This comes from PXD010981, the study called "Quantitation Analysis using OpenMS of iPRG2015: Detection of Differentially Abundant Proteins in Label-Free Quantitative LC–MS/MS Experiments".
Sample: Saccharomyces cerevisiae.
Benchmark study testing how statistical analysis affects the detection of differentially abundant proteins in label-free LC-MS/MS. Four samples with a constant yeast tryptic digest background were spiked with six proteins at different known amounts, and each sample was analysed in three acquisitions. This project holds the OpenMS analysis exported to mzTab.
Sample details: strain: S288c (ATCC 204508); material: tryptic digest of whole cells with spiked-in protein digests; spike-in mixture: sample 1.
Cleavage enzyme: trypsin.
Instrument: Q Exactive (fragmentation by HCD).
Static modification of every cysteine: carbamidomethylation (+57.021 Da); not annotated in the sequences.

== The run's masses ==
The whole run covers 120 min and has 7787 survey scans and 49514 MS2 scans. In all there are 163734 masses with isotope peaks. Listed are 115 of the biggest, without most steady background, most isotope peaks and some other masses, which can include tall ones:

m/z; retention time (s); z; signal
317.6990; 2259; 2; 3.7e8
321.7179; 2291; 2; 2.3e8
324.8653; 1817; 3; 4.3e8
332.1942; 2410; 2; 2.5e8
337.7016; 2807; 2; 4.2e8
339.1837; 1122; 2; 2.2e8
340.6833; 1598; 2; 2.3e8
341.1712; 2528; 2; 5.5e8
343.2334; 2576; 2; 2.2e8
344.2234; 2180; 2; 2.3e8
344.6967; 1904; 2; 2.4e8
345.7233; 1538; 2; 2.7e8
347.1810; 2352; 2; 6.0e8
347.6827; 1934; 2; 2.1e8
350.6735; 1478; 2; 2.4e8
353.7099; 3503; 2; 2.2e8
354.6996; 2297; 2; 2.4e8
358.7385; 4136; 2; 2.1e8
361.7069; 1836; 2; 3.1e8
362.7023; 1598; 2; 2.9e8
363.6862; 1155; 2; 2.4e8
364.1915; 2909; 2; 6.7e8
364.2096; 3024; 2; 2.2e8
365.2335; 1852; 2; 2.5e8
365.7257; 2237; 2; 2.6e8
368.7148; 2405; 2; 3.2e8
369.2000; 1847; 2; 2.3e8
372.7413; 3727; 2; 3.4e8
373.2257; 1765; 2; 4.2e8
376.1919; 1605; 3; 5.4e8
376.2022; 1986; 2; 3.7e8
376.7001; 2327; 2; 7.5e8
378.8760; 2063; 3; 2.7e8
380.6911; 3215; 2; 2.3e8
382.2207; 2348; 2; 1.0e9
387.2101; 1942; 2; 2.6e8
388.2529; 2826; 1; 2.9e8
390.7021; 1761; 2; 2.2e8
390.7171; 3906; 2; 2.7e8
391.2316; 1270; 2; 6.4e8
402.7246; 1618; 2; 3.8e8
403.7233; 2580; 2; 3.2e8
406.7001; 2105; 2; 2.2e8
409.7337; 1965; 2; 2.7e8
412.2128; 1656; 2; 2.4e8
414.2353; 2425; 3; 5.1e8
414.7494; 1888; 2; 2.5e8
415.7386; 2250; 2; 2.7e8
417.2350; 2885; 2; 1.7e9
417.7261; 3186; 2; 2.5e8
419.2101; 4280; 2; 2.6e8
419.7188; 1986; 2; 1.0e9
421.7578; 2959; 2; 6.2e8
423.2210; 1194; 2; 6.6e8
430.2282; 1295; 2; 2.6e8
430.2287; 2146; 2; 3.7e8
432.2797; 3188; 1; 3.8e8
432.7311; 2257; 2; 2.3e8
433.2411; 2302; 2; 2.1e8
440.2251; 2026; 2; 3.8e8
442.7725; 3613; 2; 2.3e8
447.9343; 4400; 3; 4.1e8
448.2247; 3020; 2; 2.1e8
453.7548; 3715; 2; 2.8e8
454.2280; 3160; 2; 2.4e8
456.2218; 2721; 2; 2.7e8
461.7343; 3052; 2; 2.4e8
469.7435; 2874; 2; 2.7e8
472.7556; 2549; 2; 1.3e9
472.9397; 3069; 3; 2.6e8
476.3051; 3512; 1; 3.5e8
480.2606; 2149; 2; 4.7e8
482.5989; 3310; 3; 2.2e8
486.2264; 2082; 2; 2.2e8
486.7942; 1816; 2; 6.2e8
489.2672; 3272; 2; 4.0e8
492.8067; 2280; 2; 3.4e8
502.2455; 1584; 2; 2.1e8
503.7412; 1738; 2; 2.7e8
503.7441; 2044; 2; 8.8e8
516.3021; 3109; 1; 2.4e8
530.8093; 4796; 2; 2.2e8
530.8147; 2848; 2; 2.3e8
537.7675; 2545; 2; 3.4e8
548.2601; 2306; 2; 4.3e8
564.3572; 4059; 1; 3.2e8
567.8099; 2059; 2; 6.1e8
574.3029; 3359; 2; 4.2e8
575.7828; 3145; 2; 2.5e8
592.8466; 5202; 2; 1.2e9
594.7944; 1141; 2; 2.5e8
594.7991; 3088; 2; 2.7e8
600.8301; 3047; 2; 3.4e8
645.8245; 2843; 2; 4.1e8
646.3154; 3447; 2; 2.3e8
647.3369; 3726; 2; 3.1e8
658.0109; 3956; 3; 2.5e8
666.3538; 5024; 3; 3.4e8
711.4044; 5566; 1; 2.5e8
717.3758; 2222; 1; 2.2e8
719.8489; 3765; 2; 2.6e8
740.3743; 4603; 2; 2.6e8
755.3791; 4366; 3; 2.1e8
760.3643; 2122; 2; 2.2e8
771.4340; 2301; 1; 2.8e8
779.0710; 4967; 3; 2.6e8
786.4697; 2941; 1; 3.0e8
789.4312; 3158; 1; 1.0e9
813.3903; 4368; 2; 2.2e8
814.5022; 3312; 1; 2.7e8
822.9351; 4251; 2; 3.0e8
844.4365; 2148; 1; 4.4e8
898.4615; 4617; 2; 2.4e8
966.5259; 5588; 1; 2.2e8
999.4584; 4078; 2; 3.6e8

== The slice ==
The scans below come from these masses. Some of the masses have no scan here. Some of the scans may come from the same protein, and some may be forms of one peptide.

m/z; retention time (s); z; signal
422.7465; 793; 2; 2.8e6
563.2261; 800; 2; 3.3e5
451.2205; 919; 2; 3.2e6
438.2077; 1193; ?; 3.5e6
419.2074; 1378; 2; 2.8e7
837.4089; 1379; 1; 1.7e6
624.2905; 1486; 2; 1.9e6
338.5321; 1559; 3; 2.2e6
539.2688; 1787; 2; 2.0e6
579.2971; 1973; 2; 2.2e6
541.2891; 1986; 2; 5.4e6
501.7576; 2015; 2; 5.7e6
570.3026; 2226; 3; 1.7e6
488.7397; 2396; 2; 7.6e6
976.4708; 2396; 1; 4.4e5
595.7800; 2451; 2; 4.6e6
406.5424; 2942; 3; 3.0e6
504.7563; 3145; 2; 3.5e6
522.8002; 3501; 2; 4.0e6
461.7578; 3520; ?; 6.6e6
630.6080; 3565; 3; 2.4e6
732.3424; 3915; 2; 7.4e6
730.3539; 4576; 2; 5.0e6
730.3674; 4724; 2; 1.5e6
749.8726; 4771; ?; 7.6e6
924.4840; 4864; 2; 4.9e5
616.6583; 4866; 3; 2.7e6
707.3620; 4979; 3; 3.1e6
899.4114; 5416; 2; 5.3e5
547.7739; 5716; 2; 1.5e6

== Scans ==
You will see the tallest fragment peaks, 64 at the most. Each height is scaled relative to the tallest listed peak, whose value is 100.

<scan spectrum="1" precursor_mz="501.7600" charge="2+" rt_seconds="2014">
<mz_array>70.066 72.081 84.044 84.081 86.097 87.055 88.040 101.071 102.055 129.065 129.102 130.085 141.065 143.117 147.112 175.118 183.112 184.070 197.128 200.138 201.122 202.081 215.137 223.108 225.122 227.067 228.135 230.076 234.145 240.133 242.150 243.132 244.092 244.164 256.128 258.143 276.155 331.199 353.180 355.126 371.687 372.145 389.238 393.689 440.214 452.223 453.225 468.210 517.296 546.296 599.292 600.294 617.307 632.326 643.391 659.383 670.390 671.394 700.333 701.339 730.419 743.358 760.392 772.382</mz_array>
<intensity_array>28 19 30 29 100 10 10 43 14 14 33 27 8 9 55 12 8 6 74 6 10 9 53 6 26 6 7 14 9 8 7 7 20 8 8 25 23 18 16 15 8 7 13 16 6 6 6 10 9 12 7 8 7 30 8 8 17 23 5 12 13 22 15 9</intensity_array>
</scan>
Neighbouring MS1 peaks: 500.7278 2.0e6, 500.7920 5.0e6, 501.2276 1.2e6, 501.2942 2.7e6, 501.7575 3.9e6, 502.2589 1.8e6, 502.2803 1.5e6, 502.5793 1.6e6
Match: ELQDQIEK
Confidence in the match: secure
Source protein: Monothiol glutaredoxin-7 (GRX7, P38068)
Marked peaks:
84.04 → immonium E-H2O
84.08 → immonium K-NH3
86.10 → immonium L/I
88.04 → immonium D
101.07 → immonium Q
102.06 → a1
129.10 → y1-H2O
130.09 → y1-NH3
147.11 → y1
215.14 → a2
225.12 → b2-H2O
242.15 → internal LQ
243.13 → b2
244.09 → internal QD
258.14 → y2-H2O
276.16 → y2
353.18 → b3-H2O
371.69 → y6-H2O++
389.24 → y3
468.21 → b4-H2O
517.30 → y4
632.33 → y5
743.36 → y6-NH3

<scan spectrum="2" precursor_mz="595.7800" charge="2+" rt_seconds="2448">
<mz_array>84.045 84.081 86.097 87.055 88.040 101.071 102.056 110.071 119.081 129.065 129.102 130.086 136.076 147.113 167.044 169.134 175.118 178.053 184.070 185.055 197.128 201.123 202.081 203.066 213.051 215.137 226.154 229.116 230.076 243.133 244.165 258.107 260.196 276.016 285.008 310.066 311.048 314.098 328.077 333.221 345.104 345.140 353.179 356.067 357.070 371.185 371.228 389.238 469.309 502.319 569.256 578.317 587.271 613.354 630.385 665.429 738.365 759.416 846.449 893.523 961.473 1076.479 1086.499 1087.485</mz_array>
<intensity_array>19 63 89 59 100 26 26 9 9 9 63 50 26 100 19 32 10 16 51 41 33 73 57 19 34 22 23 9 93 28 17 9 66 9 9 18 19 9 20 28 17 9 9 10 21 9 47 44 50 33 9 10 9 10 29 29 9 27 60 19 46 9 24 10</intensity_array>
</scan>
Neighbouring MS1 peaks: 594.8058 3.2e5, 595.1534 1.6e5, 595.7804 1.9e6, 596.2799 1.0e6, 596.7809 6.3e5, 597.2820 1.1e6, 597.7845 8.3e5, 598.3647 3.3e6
Match: NDDSEQIELK
Confidence in the match: secure
Source protein: Uncharacterized protein YCR016W (YCR016W, P25617)
Marked peaks:
84.05 → immonium E-H2O
84.08 → immonium K-NH3
86.10 → immonium L/I
87.06 → a1
88.04 → immonium D
101.07 → immonium Q
102.06 → immonium E
129.10 → y1-H2O
130.09 → y1-NH3
147.11 → y1
185.06 → internal DS-H2O
202.08 → a2
203.07 → internal DS
213.05 → b2-NH3
215.14 → internal IE-CO
230.08 → b2
243.13 → internal IE
258.11 → internal EQ
260.20 → y2
328.08 → b3-NH3
345.10 → b3
345.14 → internal SEQ
371.23 → y3-H2O
389.24 → y3
502.32 → y4
587.27 → parent-NH3++
613.35 → y5-NH3
630.39 → y5
759.42 → y6
846.45 → y7
961.47 → y8

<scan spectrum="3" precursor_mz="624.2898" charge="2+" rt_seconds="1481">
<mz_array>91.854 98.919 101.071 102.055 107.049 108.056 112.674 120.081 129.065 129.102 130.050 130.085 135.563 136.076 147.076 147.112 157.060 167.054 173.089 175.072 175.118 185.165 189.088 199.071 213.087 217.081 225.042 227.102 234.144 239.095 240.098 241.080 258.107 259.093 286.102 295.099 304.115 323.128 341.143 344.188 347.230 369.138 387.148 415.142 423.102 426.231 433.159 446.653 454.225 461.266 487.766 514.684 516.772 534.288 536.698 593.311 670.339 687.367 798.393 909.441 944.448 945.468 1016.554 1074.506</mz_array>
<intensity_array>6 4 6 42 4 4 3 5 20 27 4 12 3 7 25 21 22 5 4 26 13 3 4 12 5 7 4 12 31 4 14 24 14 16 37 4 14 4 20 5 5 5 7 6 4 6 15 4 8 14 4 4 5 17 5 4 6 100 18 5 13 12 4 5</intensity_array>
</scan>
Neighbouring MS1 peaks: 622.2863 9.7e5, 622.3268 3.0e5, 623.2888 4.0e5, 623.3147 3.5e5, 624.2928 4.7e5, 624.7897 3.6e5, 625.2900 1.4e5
Match: SSEEQPENISK
Confidence in the match: secure
Source protein: COPII coat assembly protein SEC16 (SEC16, P48415)
Marked peaks:
101.07 → immonium Q
102.06 → immonium E
129.10 → y1-H2O
130.09 → y1-NH3
147.08 → a2
147.11 → y1
157.06 → b2-H2O
175.07 → b2
189.09 → internal SE-CO
199.07 → internal SE-H2O
217.08 → internal SE
227.10 → internal PE
234.14 → y2
240.10 → internal EQ-H2O
241.08 → internal EE-H2O
258.11 → internal EQ
259.09 → internal EE
286.10 → b3-H2O
304.12 → b3
341.14 → internal PEN
344.19 → y6++
347.23 → y3
369.14 → internal EEQ-H2O
387.15 → internal EEQ
415.14 → b4-H2O
433.16 → b4
461.27 → y4
670.34 → y6-NH3
687.37 → y6
798.39 → y7-NH3

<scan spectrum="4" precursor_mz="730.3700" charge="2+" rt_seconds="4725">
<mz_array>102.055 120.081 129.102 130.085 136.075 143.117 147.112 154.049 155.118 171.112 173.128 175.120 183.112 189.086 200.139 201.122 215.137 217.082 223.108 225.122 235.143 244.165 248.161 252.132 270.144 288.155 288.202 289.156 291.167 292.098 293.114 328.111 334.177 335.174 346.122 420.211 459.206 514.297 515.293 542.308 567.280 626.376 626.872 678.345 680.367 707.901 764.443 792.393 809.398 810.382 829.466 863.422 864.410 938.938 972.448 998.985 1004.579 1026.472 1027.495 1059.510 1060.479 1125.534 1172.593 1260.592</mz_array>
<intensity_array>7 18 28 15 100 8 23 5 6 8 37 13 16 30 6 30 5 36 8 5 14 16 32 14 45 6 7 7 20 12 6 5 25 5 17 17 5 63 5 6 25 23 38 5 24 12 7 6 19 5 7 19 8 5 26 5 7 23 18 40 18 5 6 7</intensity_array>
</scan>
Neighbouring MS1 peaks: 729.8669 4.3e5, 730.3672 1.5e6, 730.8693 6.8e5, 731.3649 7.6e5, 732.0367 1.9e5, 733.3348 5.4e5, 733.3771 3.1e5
Match: LSSLSYEIFEGSK
Confidence in the match: secure
Source protein: mRNA-capping enzyme subunit beta (CET1, O13297)
Marked peaks:
102.06 → immonium E
120.08 → immonium F
129.10 → y1-H2O
130.09 → y1-NH3
136.08 → immonium Y
147.11 → y1
173.13 → a2
183.11 → b2-H2O
201.12 → b2
270.14 → b3-H2O
288.16 → b3
291.17 → y3
293.11 → internal YE
420.21 → y4
567.28 → y5
680.37 → y6
792.39 → y7-NH3
809.40 → y7
972.45 → y8
1059.51 → y9
1172.59 → y10

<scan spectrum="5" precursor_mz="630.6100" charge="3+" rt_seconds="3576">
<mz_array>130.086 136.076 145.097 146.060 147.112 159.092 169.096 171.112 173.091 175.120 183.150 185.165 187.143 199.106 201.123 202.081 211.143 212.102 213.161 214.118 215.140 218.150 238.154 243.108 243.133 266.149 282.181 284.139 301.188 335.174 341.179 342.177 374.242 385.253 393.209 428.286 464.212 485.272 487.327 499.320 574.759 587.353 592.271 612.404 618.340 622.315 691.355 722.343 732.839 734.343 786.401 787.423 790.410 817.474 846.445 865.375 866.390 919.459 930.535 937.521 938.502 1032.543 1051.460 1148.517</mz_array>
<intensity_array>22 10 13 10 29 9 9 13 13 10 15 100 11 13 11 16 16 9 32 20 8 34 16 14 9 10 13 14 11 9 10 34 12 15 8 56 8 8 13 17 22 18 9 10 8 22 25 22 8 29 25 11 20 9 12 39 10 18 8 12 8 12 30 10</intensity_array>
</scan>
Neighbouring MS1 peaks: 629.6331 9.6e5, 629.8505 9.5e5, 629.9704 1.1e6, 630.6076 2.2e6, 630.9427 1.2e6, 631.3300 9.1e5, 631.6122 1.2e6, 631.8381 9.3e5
Match: unidentified

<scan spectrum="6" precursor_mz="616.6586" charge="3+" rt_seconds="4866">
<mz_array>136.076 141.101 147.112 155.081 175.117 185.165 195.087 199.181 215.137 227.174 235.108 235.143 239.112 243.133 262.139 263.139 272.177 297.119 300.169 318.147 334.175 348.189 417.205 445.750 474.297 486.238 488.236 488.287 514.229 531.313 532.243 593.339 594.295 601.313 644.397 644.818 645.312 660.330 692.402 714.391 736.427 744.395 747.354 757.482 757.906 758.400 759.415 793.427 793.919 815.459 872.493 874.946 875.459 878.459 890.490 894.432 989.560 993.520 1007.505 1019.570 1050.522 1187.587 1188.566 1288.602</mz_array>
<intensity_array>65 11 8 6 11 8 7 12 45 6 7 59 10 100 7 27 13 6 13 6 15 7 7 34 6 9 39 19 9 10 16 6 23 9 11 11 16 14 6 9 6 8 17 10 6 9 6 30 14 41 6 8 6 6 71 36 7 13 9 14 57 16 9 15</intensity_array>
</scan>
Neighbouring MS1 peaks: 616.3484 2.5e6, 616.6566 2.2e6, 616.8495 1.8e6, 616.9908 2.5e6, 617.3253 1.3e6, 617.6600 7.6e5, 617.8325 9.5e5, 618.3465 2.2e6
Match: VYALITHGVFSGDALER
Confidence in the match: secure
Source protein: Ribose-phosphate pyrophosphokinase 5 (PRS5, Q12265)
Marked peaks:
136.08 → immonium Y
175.12 → y1
235.14 → a2
263.14 → b2
334.18 → b3
348.19 → internal YAL
488.29 → y4
594.30 → y11++
644.82 → y12++
660.33 → y6
747.35 → y7
757.91 → y14++
793.43 → y15++
874.95 → y16++
894.43 → y8
993.52 → y9
1050.52 → y10
1187.59 → y11

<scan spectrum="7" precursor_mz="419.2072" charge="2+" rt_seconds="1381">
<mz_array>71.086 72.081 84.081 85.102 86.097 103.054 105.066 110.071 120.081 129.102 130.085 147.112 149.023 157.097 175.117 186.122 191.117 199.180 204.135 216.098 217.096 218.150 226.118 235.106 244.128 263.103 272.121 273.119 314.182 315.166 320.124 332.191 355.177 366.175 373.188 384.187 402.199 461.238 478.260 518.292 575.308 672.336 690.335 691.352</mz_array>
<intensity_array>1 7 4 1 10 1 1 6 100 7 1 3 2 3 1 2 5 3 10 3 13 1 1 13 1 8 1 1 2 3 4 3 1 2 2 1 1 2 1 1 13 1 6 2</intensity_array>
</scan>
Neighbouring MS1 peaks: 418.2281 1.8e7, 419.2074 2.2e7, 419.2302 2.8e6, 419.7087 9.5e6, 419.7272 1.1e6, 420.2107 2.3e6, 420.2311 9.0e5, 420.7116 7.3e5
Match: FDGVSQGK
Confidence in the match: secure
Source protein: Hydroxymethylglutaryl-CoA synthase (ERG13, P54839)
Marked peaks:
72.08 → immonium V
84.08 → immonium K-NH3
120.08 → immonium F
129.10 → y1-H2O
130.09 → y1-NH3
147.11 → y1
157.10 → internal GV
186.12 → y2-H2O
204.14 → y2
216.10 → internal SQ
226.12 → internal GVS-H2O
235.11 → a2
244.13 → internal GVS
263.10 → b2
272.12 → internal DGV
273.12 → internal SQG
314.18 → y3-H2O
315.17 → y3-NH3
320.12 → b3
332.19 → y3
402.20 → y4-NH3
518.29 → y5
575.31 → y6
672.34 → y7-H2O
690.34 → y7

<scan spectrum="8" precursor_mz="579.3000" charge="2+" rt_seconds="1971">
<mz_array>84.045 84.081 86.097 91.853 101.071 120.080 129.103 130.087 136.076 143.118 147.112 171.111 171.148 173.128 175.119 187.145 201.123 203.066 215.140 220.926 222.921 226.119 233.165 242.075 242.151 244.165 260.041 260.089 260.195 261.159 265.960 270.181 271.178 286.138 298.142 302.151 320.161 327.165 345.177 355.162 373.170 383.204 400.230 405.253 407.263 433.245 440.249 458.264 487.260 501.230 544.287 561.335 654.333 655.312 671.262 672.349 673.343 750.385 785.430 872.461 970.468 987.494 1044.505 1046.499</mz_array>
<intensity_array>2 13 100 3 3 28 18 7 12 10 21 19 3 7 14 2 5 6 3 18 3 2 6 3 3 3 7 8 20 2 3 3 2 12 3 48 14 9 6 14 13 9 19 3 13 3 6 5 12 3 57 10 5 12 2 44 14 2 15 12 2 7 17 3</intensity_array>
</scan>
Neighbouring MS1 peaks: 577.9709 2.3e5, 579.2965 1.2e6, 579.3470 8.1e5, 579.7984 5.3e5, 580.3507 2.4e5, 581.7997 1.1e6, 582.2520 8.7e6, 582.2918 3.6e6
Match: IGDSLQGSPQR
Confidence in the match: secure
Source protein: COPII coat assembly protein SEC16 (SEC16, P48415)
Marked peaks:
84.05 → immonium Q-NH3
86.10 → immonium L/I
101.07 → immonium Q
143.12 → a2
171.11 → b2
173.13 → internal SL-CO
175.12 → y1
201.12 → internal SL
203.07 → internal DS
226.12 → internal PQ
242.08 → internal GDS-H2O
242.15 → internal LQ
260.09 → internal GDS
286.14 → b3
345.18 → a4
355.16 → b4-H2O
373.17 → b4
383.20 → y3-NH3
400.23 → y3
487.26 → y4
544.29 → y5
654.33 → y6-H2O
655.31 → y6-NH3
672.35 → y6
785.43 → y7
872.46 → y8
970.47 → y9-NH3
987.49 → y9
1044.51 → y10

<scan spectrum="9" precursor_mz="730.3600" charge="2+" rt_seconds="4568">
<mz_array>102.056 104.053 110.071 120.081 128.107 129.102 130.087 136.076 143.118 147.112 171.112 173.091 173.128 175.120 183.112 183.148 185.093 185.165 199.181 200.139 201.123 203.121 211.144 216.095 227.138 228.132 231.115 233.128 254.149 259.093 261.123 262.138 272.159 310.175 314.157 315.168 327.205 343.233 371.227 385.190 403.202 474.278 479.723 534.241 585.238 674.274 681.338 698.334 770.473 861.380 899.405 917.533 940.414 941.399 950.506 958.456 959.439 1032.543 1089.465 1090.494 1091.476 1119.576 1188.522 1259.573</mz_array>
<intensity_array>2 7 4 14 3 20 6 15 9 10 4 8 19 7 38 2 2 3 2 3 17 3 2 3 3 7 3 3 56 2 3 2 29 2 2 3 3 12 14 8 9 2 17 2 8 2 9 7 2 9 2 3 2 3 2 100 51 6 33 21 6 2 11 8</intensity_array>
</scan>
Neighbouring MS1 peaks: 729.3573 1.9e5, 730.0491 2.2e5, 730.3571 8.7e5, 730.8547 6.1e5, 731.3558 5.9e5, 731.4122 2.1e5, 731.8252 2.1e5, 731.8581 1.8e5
Match: VTAVMPYLCYSR
Confidence in the match: probable
Source protein: Ribose-phosphate pyrophosphokinase 5 (PRS5, Q12265)
Marked peaks:
104.05 → immonium M
136.08 → immonium Y
143.12 → internal AV-CO
171.11 → internal AV
173.09 → internal TA
173.13 → a2
175.12 → y1
183.11 → b2-H2O
201.12 → b2
203.12 → internal VM-CO
231.12 → internal VM
233.13 → internal PY-CO
254.15 → b3-H2O
261.12 → internal PY
272.16 → b3
343.23 → a4
371.23 → b4
479.72 → y7++
585.24 → y4
698.33 → y5
861.38 → y6
940.41 → y7-H2O
941.40 → y7-NH3
958.46 → y7
1089.47 → y8
1259.57 → y10

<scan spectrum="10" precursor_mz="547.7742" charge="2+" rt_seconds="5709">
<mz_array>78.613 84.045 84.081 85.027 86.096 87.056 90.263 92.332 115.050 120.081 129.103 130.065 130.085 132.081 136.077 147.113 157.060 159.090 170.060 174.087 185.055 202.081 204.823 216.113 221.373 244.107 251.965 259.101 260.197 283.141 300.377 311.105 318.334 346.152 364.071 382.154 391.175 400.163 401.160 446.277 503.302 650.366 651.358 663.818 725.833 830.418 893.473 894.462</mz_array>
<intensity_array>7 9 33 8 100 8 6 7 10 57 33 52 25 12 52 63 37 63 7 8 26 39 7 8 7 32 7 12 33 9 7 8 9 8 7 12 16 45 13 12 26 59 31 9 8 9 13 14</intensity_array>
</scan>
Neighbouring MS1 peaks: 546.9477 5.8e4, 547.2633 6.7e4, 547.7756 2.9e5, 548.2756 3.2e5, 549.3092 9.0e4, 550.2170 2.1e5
Match: SNGWFGWLK
Confidence in the match: secure
Source protein: COPII coat assembly protein SEC16 (SEC16, P48415)
Marked peaks:
84.08 → immonium K-NH3
86.10 → immonium L/I
87.06 → immonium N
120.08 → immonium F
129.10 → y1-H2O
130.09 → y1-NH3
147.11 → y1
159.09 → immonium W
174.09 → a2
185.06 → b2-NH3
202.08 → b2
216.11 → internal GW-CO
244.11 → internal GW
259.10 → b3
260.20 → y2
391.18 → internal GWF
446.28 → y3
503.30 → y4
650.37 → y5
893.47 → y7

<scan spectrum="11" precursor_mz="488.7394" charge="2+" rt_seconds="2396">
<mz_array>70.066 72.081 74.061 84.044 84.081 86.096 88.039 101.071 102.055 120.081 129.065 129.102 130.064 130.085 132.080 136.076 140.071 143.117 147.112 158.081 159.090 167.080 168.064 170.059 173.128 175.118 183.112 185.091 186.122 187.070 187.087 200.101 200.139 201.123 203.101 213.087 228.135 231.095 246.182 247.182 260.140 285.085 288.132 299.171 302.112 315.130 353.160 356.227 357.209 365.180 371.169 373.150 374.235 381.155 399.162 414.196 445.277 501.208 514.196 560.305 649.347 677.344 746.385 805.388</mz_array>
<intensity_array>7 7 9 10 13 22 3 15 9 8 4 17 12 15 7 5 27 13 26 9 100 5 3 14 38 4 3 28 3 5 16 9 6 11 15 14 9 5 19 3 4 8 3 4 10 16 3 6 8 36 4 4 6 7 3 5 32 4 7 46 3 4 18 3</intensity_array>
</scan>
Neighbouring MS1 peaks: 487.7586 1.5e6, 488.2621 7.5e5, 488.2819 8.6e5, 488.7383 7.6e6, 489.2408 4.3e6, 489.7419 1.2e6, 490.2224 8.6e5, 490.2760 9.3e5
Match: ETWDAQVK
Confidence in the match: secure
Source protein: Delta(7)-sterol 5(6)-desaturase ERG3 (ERG3, P32353)
Marked peaks:
72.08 → immonium V
74.06 → immonium T
84.04 → immonium E-H2O
84.08 → immonium K-NH3
88.04 → immonium D
101.07 → immonium Q
102.06 → a1
129.10 → y1-H2O
130.09 → y1-NH3
147.11 → y1
159.09 → immonium W
187.07 → internal DA
200.10 → internal AQ
200.14 → internal QV-CO
203.10 → a2
213.09 → b2-H2O
228.14 → internal QV
231.10 → b2
246.18 → y2
260.14 → internal TW-CO
288.13 → internal TW
299.17 → internal AQV
302.11 → internal WD
315.13 → internal DAQ
356.23 → y3-H2O
357.21 → y3-NH3
365.18 → y6-NH3++
373.15 → internal WDA
374.24 → y3
399.16 → b3-H2O
414.20 → internal DAQV
445.28 → y4
501.21 → internal WDAQ
514.20 → b4-H2O
560.31 → y5
746.39 → y6

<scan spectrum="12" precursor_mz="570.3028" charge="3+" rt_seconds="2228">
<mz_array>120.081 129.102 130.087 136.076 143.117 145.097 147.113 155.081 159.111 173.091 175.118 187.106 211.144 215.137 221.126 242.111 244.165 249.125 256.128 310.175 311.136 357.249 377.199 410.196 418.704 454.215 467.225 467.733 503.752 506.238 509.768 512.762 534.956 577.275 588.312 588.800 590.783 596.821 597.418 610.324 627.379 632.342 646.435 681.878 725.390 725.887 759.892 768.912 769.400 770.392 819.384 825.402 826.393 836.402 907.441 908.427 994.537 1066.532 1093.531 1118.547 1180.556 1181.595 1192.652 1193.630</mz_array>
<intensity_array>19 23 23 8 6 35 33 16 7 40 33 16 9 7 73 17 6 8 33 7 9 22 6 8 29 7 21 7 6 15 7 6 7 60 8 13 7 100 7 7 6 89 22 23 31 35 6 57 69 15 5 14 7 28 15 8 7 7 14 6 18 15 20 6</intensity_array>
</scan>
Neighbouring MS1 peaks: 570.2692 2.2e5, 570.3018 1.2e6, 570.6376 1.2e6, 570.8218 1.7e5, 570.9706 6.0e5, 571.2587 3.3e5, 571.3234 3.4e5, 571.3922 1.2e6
Match: ATSSVAPPRQENNPIK
Confidence in the match: probable
Source protein: COPII coat assembly protein SEC16 (SEC16, P48415)
Marked peaks:
129.10 → y1-H2O
130.09 → y1-NH3
145.10 → a2
147.11 → y1
155.08 → b2-H2O
159.11 → internal SV-CO
173.09 → b2
187.11 → internal SV
211.14 → internal PI
242.11 → b3-H2O
357.25 → y3
588.31 → y10-NH3++
596.82 → y10++
632.34 → y11++
681.88 → y12++
725.39 → y13++
725.89 → y13++ isotope
759.89 → y14-H2O++
768.91 → y14++
825.40 → y7-NH3
1192.65 → y10

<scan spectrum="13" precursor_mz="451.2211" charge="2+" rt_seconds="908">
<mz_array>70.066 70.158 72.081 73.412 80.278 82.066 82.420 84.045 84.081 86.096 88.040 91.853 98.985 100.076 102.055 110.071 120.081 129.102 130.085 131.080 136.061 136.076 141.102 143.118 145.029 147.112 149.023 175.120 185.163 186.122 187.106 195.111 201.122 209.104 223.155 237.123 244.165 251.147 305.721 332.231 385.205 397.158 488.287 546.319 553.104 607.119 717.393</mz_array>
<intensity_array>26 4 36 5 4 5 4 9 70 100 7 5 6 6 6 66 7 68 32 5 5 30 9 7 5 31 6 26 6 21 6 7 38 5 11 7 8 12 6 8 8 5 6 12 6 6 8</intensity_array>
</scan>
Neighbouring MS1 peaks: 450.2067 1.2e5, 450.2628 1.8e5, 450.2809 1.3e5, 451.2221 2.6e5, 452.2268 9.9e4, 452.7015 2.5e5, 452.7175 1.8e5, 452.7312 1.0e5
Match: none found

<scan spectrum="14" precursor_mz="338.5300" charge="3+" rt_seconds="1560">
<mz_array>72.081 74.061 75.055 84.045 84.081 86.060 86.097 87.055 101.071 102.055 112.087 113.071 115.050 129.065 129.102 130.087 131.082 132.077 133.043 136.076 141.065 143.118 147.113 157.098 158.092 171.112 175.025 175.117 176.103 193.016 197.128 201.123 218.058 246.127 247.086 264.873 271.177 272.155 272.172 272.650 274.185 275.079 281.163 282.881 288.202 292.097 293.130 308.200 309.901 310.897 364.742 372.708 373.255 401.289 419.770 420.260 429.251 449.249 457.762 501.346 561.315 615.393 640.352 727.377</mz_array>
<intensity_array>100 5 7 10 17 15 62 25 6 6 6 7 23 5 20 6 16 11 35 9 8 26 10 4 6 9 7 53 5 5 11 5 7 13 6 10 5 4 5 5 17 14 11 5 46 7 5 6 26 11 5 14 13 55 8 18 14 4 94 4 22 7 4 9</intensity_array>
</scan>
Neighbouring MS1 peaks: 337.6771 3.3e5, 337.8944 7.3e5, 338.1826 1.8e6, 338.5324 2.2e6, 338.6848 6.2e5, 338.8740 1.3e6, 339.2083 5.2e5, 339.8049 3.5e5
Match: VGLSTQRPR
Confidence in the match: uncertain
Source protein: mRNA-capping enzyme subunit beta (CET1, O13297), if the peptide is right
Marked peaks:
72.08 → immonium V
74.06 → immonium T
84.05 → immonium Q-NH3
86.10 → immonium L/I
101.07 → immonium Q
112.09 → immonium R-NH3
129.10 → a2
157.10 → b2
158.09 → y1-NH3
175.12 → y1
272.17 → y2
372.71 → y6++
429.25 → y7++
449.25 → y8-NH3++
457.76 → y8++
640.35 → y5-NH3
727.38 → y6-NH3

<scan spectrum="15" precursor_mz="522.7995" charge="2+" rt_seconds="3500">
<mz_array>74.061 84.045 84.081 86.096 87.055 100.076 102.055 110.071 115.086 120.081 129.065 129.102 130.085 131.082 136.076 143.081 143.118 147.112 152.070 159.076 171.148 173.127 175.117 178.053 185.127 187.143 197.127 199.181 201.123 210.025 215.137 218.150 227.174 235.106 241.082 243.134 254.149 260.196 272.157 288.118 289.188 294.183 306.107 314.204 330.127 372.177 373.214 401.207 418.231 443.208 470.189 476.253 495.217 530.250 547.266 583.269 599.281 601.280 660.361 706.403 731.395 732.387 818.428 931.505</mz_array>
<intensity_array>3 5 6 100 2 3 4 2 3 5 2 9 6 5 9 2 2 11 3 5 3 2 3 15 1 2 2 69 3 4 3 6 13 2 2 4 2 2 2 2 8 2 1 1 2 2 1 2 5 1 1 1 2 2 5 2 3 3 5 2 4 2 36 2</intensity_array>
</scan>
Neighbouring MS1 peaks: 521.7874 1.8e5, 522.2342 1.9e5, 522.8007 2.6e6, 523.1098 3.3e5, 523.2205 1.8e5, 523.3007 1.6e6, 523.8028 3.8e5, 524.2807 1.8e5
Match: LISALEEAAK
Confidence in the match: secure
Source protein: Peroxisomal membrane protein import receptor PEX19 (PEX19, Q07418)
Marked peaks:
84.05 → immonium E-H2O
84.08 → immonium K-NH3
86.10 → immonium L/I
102.06 → immonium E
115.09 → internal AA-CO
129.10 → y1-H2O
130.09 → y1-NH3
131.08 → internal SA-CO
143.08 → internal AA
147.11 → y1
159.08 → internal SA
185.13 → internal AL
199.18 → a2
201.12 → y2-NH3
215.14 → internal LE-CO
218.15 → y2
227.17 → b2
243.13 → internal LE
272.16 → y3-NH3
289.19 → y3
314.20 → b3
330.13 → internal EEA
372.18 → internal LEE
401.21 → y4-NH3
418.23 → y4
530.25 → y5-NH3
547.27 → y5
660.36 → y6
731.40 → y7
818.43 → y8
931.51 → y9

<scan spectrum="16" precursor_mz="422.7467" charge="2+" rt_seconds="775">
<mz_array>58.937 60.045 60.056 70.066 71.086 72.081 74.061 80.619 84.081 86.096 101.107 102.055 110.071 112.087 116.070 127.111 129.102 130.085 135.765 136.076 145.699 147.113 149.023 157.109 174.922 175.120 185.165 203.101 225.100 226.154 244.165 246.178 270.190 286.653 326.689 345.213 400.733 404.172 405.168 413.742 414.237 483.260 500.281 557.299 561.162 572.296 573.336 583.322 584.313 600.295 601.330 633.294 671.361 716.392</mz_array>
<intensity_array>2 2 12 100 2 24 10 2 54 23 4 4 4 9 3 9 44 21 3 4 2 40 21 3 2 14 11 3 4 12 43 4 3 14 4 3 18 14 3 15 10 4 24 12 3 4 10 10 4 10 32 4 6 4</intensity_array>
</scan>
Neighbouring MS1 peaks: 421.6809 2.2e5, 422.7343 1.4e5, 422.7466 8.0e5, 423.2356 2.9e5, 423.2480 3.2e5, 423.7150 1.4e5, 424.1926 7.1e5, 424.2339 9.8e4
Match: RITETPK
Confidence in the match: probable
Source protein: Hydroxymethylglutaryl-CoA synthase (ERG13, P54839)
Marked peaks:
70.07 → immonium P
74.06 → immonium T
84.08 → immonium K-NH3
86.10 → immonium L/I
101.11 → immonium K
102.06 → immonium E
112.09 → immonium R-NH3
129.10 → y1-H2O
130.09 → y1-NH3
147.11 → y1
226.15 → y2-H2O
244.17 → y2
270.19 → b2
345.21 → y3
413.74 → parent-H2O++
414.24 → parent-NH3++
483.26 → b4-NH3
500.28 → b4
573.34 → a5
583.32 → b5-H2O
601.33 → b5
671.36 → y6-NH3

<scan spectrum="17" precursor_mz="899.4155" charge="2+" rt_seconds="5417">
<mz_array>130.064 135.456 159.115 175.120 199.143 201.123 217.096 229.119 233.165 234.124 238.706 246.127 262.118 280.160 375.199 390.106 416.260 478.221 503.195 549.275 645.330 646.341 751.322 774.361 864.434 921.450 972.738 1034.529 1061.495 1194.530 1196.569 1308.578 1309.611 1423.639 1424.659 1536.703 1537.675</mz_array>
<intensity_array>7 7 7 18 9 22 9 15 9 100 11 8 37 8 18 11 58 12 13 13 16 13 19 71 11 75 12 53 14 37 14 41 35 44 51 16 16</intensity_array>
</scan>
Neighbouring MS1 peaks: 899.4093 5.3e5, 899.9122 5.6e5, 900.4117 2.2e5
Match: NFLDNCLFENDLQR
Confidence in the match: secure
Source protein: Imitation switch two complex protein 1 (ITC1, P53125)
Marked peaks:
175.12 → y1
201.12 → internal LD-CO
229.12 → internal LD
234.12 → a2
262.12 → b2
375.20 → b3
390.11 → internal DNC
416.26 → y3
645.33 → y5
774.36 → y6
921.45 → y7
1034.53 → y8
1308.58 → y10
1423.64 → y11
1536.70 → y12

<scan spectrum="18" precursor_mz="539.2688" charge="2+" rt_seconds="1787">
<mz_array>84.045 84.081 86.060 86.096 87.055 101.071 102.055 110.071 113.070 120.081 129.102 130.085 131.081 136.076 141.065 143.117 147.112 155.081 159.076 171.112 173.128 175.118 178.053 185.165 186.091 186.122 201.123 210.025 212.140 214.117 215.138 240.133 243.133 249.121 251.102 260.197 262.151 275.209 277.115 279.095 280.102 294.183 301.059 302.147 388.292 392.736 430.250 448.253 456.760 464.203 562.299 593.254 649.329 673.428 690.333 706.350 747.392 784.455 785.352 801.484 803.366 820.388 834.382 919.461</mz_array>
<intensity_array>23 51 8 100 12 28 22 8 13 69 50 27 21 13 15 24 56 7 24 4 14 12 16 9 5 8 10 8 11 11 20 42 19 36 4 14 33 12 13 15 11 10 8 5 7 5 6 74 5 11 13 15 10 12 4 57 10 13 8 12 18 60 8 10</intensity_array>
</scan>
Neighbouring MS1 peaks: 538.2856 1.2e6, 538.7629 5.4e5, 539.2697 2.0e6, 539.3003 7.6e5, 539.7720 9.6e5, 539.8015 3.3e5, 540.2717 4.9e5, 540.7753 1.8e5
Match: GTVNGSNPGFK
Confidence in the match: secure
Source protein: Peroxisomal membrane protein import receptor PEX19 (PEX19, Q07418)
Marked peaks:
84.08 → immonium K-NH3
87.06 → immonium N
120.08 → immonium F
129.10 → y1-H2O
130.09 → y1-NH3
131.08 → a2
141.07 → b2-H2O
147.11 → y1
159.08 → b2
240.13 → b3-H2O
294.18 → y2
302.15 → internal PGF
448.25 → y4
562.30 → y5
649.33 → y6
706.35 → y7
803.37 → y8-NH3
820.39 → y8
919.46 → y9

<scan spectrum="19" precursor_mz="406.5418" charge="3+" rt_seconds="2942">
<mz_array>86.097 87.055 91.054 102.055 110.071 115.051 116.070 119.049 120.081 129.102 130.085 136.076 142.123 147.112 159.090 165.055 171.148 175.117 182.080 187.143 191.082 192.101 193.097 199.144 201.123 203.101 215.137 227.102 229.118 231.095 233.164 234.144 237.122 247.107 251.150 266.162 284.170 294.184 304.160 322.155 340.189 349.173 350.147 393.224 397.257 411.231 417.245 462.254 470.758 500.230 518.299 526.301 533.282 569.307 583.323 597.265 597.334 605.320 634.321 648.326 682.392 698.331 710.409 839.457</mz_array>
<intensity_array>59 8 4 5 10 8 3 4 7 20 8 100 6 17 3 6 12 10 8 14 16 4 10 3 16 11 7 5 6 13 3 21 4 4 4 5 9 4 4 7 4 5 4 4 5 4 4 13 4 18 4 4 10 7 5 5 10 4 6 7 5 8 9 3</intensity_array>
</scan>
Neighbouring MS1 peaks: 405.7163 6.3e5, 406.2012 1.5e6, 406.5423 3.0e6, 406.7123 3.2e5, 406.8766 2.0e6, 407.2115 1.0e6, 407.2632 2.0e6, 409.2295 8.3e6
Match: GGYTEIAELHK
Confidence in the match: secure
Source protein: Monothiol glutaredoxin-7 (GRX7, P38068)
Marked peaks:
86.10 → immonium L/I
87.06 → a2
102.06 → immonium E
110.07 → immonium H
115.05 → b2
129.10 → y1-H2O
130.09 → y1-NH3
136.08 → immonium Y
147.11 → y1
203.10 → internal TE-CO
231.10 → internal TE
251.15 → internal LH
266.16 → y2-H2O
284.17 → y2
397.26 → y3
411.23 → y7-H2O++
462.25 → y8-NH3++
470.76 → y8++
526.30 → y4
597.33 → y5
710.41 → y6
839.46 → y7

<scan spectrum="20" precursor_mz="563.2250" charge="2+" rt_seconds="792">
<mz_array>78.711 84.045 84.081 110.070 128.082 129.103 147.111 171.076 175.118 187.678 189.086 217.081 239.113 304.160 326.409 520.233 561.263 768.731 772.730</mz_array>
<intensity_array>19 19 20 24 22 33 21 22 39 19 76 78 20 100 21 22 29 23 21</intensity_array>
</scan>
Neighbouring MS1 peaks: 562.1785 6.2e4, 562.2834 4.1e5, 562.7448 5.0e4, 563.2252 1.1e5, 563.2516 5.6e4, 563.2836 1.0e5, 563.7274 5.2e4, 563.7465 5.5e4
Match: SESCTAADER
Confidence in the match: probable
Source protein: COPII coat assembly protein SEC16 (SEC16, P48415)
Marked peaks:
84.05 → immonium E-H2O
175.12 → y1
189.09 → a2
217.08 → b2
304.16 → y2
561.26 → y5

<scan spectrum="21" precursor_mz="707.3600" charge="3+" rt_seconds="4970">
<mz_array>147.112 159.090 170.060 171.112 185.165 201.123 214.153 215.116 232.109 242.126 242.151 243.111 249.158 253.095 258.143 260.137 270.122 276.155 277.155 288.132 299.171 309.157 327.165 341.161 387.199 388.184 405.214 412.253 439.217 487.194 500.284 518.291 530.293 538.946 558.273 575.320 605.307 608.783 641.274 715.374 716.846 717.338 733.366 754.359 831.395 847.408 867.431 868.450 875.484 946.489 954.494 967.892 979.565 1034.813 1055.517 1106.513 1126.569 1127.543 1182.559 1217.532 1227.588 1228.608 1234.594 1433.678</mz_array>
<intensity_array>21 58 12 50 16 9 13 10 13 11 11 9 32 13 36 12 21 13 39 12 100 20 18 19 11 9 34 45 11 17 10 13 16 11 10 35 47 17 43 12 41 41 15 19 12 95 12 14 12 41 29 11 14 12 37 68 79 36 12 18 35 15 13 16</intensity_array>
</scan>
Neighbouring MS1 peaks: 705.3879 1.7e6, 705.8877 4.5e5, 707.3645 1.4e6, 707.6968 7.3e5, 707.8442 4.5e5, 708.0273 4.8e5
Match: GIQIYIPTQCVNQSELEK
Confidence in the match: secure
Source protein: Hydroxymethylglutaryl-CoA synthase (ERG13, P54839)
Marked peaks:
147.11 → y1
171.11 → b2
214.15 → internal IQ-CO
242.15 → internal IQ
249.16 → internal IY-CO
258.14 → y2-H2O
276.16 → y2
277.16 → internal IY
299.17 → b3
309.16 → internal PTQ-H2O
327.17 → internal PTQ
405.21 → internal QIY
412.25 → b4
487.19 → internal PTQC
518.29 → y4
575.32 → b5
605.31 → y5
608.78 → y10-H2O++
715.37 → y6-H2O
716.85 → y12++
733.37 → y6
847.41 → y7
946.49 → y8
1106.51 → y9
1217.53 → y10-NH3
1234.59 → y10

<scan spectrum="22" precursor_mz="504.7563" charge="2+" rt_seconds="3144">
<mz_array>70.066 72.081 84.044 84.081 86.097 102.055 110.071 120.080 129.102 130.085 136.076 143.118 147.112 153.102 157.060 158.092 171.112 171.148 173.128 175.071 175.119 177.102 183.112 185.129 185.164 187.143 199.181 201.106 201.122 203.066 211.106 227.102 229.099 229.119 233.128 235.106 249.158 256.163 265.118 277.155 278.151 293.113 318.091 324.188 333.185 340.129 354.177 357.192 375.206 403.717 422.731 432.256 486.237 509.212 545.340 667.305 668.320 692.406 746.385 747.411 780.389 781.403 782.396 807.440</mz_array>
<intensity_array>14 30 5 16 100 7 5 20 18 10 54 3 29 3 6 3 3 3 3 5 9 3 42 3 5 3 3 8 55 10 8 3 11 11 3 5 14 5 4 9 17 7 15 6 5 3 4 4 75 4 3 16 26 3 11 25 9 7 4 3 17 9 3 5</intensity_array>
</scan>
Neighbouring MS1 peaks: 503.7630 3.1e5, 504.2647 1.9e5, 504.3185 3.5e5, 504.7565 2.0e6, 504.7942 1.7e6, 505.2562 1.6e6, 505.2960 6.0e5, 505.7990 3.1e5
Match: EVLYEPMK
Confidence in the match: secure
Source protein: Peroxisomal membrane protein import receptor PEX19 (PEX19, Q07418)
Marked peaks:
70.07 → immonium P
72.08 → immonium V
84.04 → immonium E-H2O
84.08 → immonium K-NH3
86.10 → immonium L/I
102.06 → a1
129.10 → y1-H2O
130.09 → y1-NH3
136.08 → immonium Y
147.11 → y1
201.11 → internal PM-CO
201.12 → a2
211.11 → b2-H2O
227.10 → internal EP
229.10 → internal PM
229.12 → b2
249.16 → internal LY-CO
265.12 → internal YE-CO
277.16 → internal LY
278.15 → y2
293.11 → internal YE
324.19 → b3-H2O
357.19 → y3-H2O
375.21 → y3
486.24 → y4-H2O
667.31 → y5
780.39 → y6

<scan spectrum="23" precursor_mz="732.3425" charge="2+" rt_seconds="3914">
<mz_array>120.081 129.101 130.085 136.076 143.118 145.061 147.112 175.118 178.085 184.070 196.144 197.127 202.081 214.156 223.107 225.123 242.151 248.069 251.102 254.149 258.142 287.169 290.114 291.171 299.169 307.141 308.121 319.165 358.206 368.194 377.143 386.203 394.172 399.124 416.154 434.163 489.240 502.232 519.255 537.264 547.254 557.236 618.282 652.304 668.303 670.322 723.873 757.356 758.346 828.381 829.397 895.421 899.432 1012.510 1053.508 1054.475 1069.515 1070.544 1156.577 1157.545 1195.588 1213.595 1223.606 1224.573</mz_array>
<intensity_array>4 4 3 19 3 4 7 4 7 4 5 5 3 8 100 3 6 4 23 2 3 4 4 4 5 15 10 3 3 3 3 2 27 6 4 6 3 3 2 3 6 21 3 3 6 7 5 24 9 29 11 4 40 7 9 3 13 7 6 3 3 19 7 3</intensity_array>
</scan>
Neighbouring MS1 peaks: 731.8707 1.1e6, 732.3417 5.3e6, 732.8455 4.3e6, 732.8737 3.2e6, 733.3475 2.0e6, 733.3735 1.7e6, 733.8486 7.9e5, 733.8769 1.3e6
Match: SYGSGLAASLYSCK
Confidence in the match: secure
Source protein: Hydroxymethylglutaryl-CoA synthase (ERG13, P54839)
Marked peaks:
129.10 → y1-H2O
130.09 → y1-NH3
136.08 → immonium Y
145.06 → internal GS
147.11 → y1
184.07 → internal GSG-H2O
202.08 → internal GSG
223.11 → a2
242.15 → internal GLA
248.07 → internal SC
251.10 → b2
258.14 → internal SGL
290.11 → b3-H2O
307.14 → y2
308.12 → b3
377.14 → b4-H2O
394.17 → y3
434.16 → b5-H2O
547.25 → b6-H2O
557.24 → y4
618.28 → b7-H2O
652.30 → y5-H2O
670.32 → y5
757.36 → y6
828.38 → y7
899.43 → y8
1012.51 → y9
1069.52 → y10
1156.58 → y11
1157.55 → b12
1195.59 → y12-H2O
1213.60 → y12

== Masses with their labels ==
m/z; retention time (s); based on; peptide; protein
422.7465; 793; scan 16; RITETPK; ERG13
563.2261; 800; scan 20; SESCTAADER; SEC16
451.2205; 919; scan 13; unknown; -
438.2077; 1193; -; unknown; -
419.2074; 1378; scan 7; FDGVSQGK; ERG13
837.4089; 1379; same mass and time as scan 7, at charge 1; FDGVSQGK; ERG13
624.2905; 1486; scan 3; SSEEQPENISK; SEC16
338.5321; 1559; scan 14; VGLSTQRPR (uncertain); CET1, if the peptide is right
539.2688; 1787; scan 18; GTVNGSNPGFK; PEX19
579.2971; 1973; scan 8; IGDSLQGSPQR; SEC16
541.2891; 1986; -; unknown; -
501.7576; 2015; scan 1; ELQDQIEK; GRX7
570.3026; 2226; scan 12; ATSSVAPPRQENNPIK; SEC16
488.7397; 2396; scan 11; ETWDAQVK; ERG3
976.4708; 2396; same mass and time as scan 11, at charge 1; ETWDAQVK; ERG3
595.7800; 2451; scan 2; NDDSEQIELK; YCR016W
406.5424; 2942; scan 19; GGYTEIAELHK; GRX7
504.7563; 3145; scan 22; EVLYEPMK; PEX19
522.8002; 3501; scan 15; LISALEEAAK; PEX19
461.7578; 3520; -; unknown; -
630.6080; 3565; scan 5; unknown; -
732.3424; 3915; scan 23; SYGSGLAASLYSCK; ERG13
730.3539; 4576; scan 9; VTAVMPYLCYSR; PRS5
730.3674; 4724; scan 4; LSSLSYEIFEGSK; CET1
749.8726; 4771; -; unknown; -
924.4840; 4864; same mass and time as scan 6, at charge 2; VYALITHGVFSGDALER; PRS5
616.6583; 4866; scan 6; VYALITHGVFSGDALER; PRS5
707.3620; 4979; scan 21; GIQIYIPTQCVNQSELEK; ERG13
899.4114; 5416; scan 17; NFLDNCLFENDLQR; ITC1
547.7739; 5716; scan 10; SNGWFGWLK; SEC16

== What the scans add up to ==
- Scans 1 and 19: 2 peptides of Monothiol glutaredoxin-7 (GRX7, P38068). These scans cover residues 141-148 and 166-176 of its 203 residues.
- Scans 3, 8, 10, 12 and 20: 5 peptides of COPII coat assembly protein SEC16 (SEC16, P48415). These scans cover residues 358-367, 967-982, 1508-1518, 1769-1779 and 2023-2031 of its 2195 residues.
- Scans 6 and 9: 2 peptides of Ribose-phosphate pyrophosphokinase 5 (PRS5, Q12265). These scans cover residues 87-98 and 421-437 of its 496 residues.
- Scans 7, 16, 21 and 23: 4 peptides of Hydroxymethylglutaryl-CoA synthase (ERG13, P54839). These scans cover residues 53-78, 402-415 and 436-442 of its 491 residues.
- Scans 15, 18 and 22: 3 peptides of Peroxisomal membrane protein import receptor PEX19 (PEX19, Q07418). These scans cover residues 100-109, 130-140 and 223-230 of its 342 residues.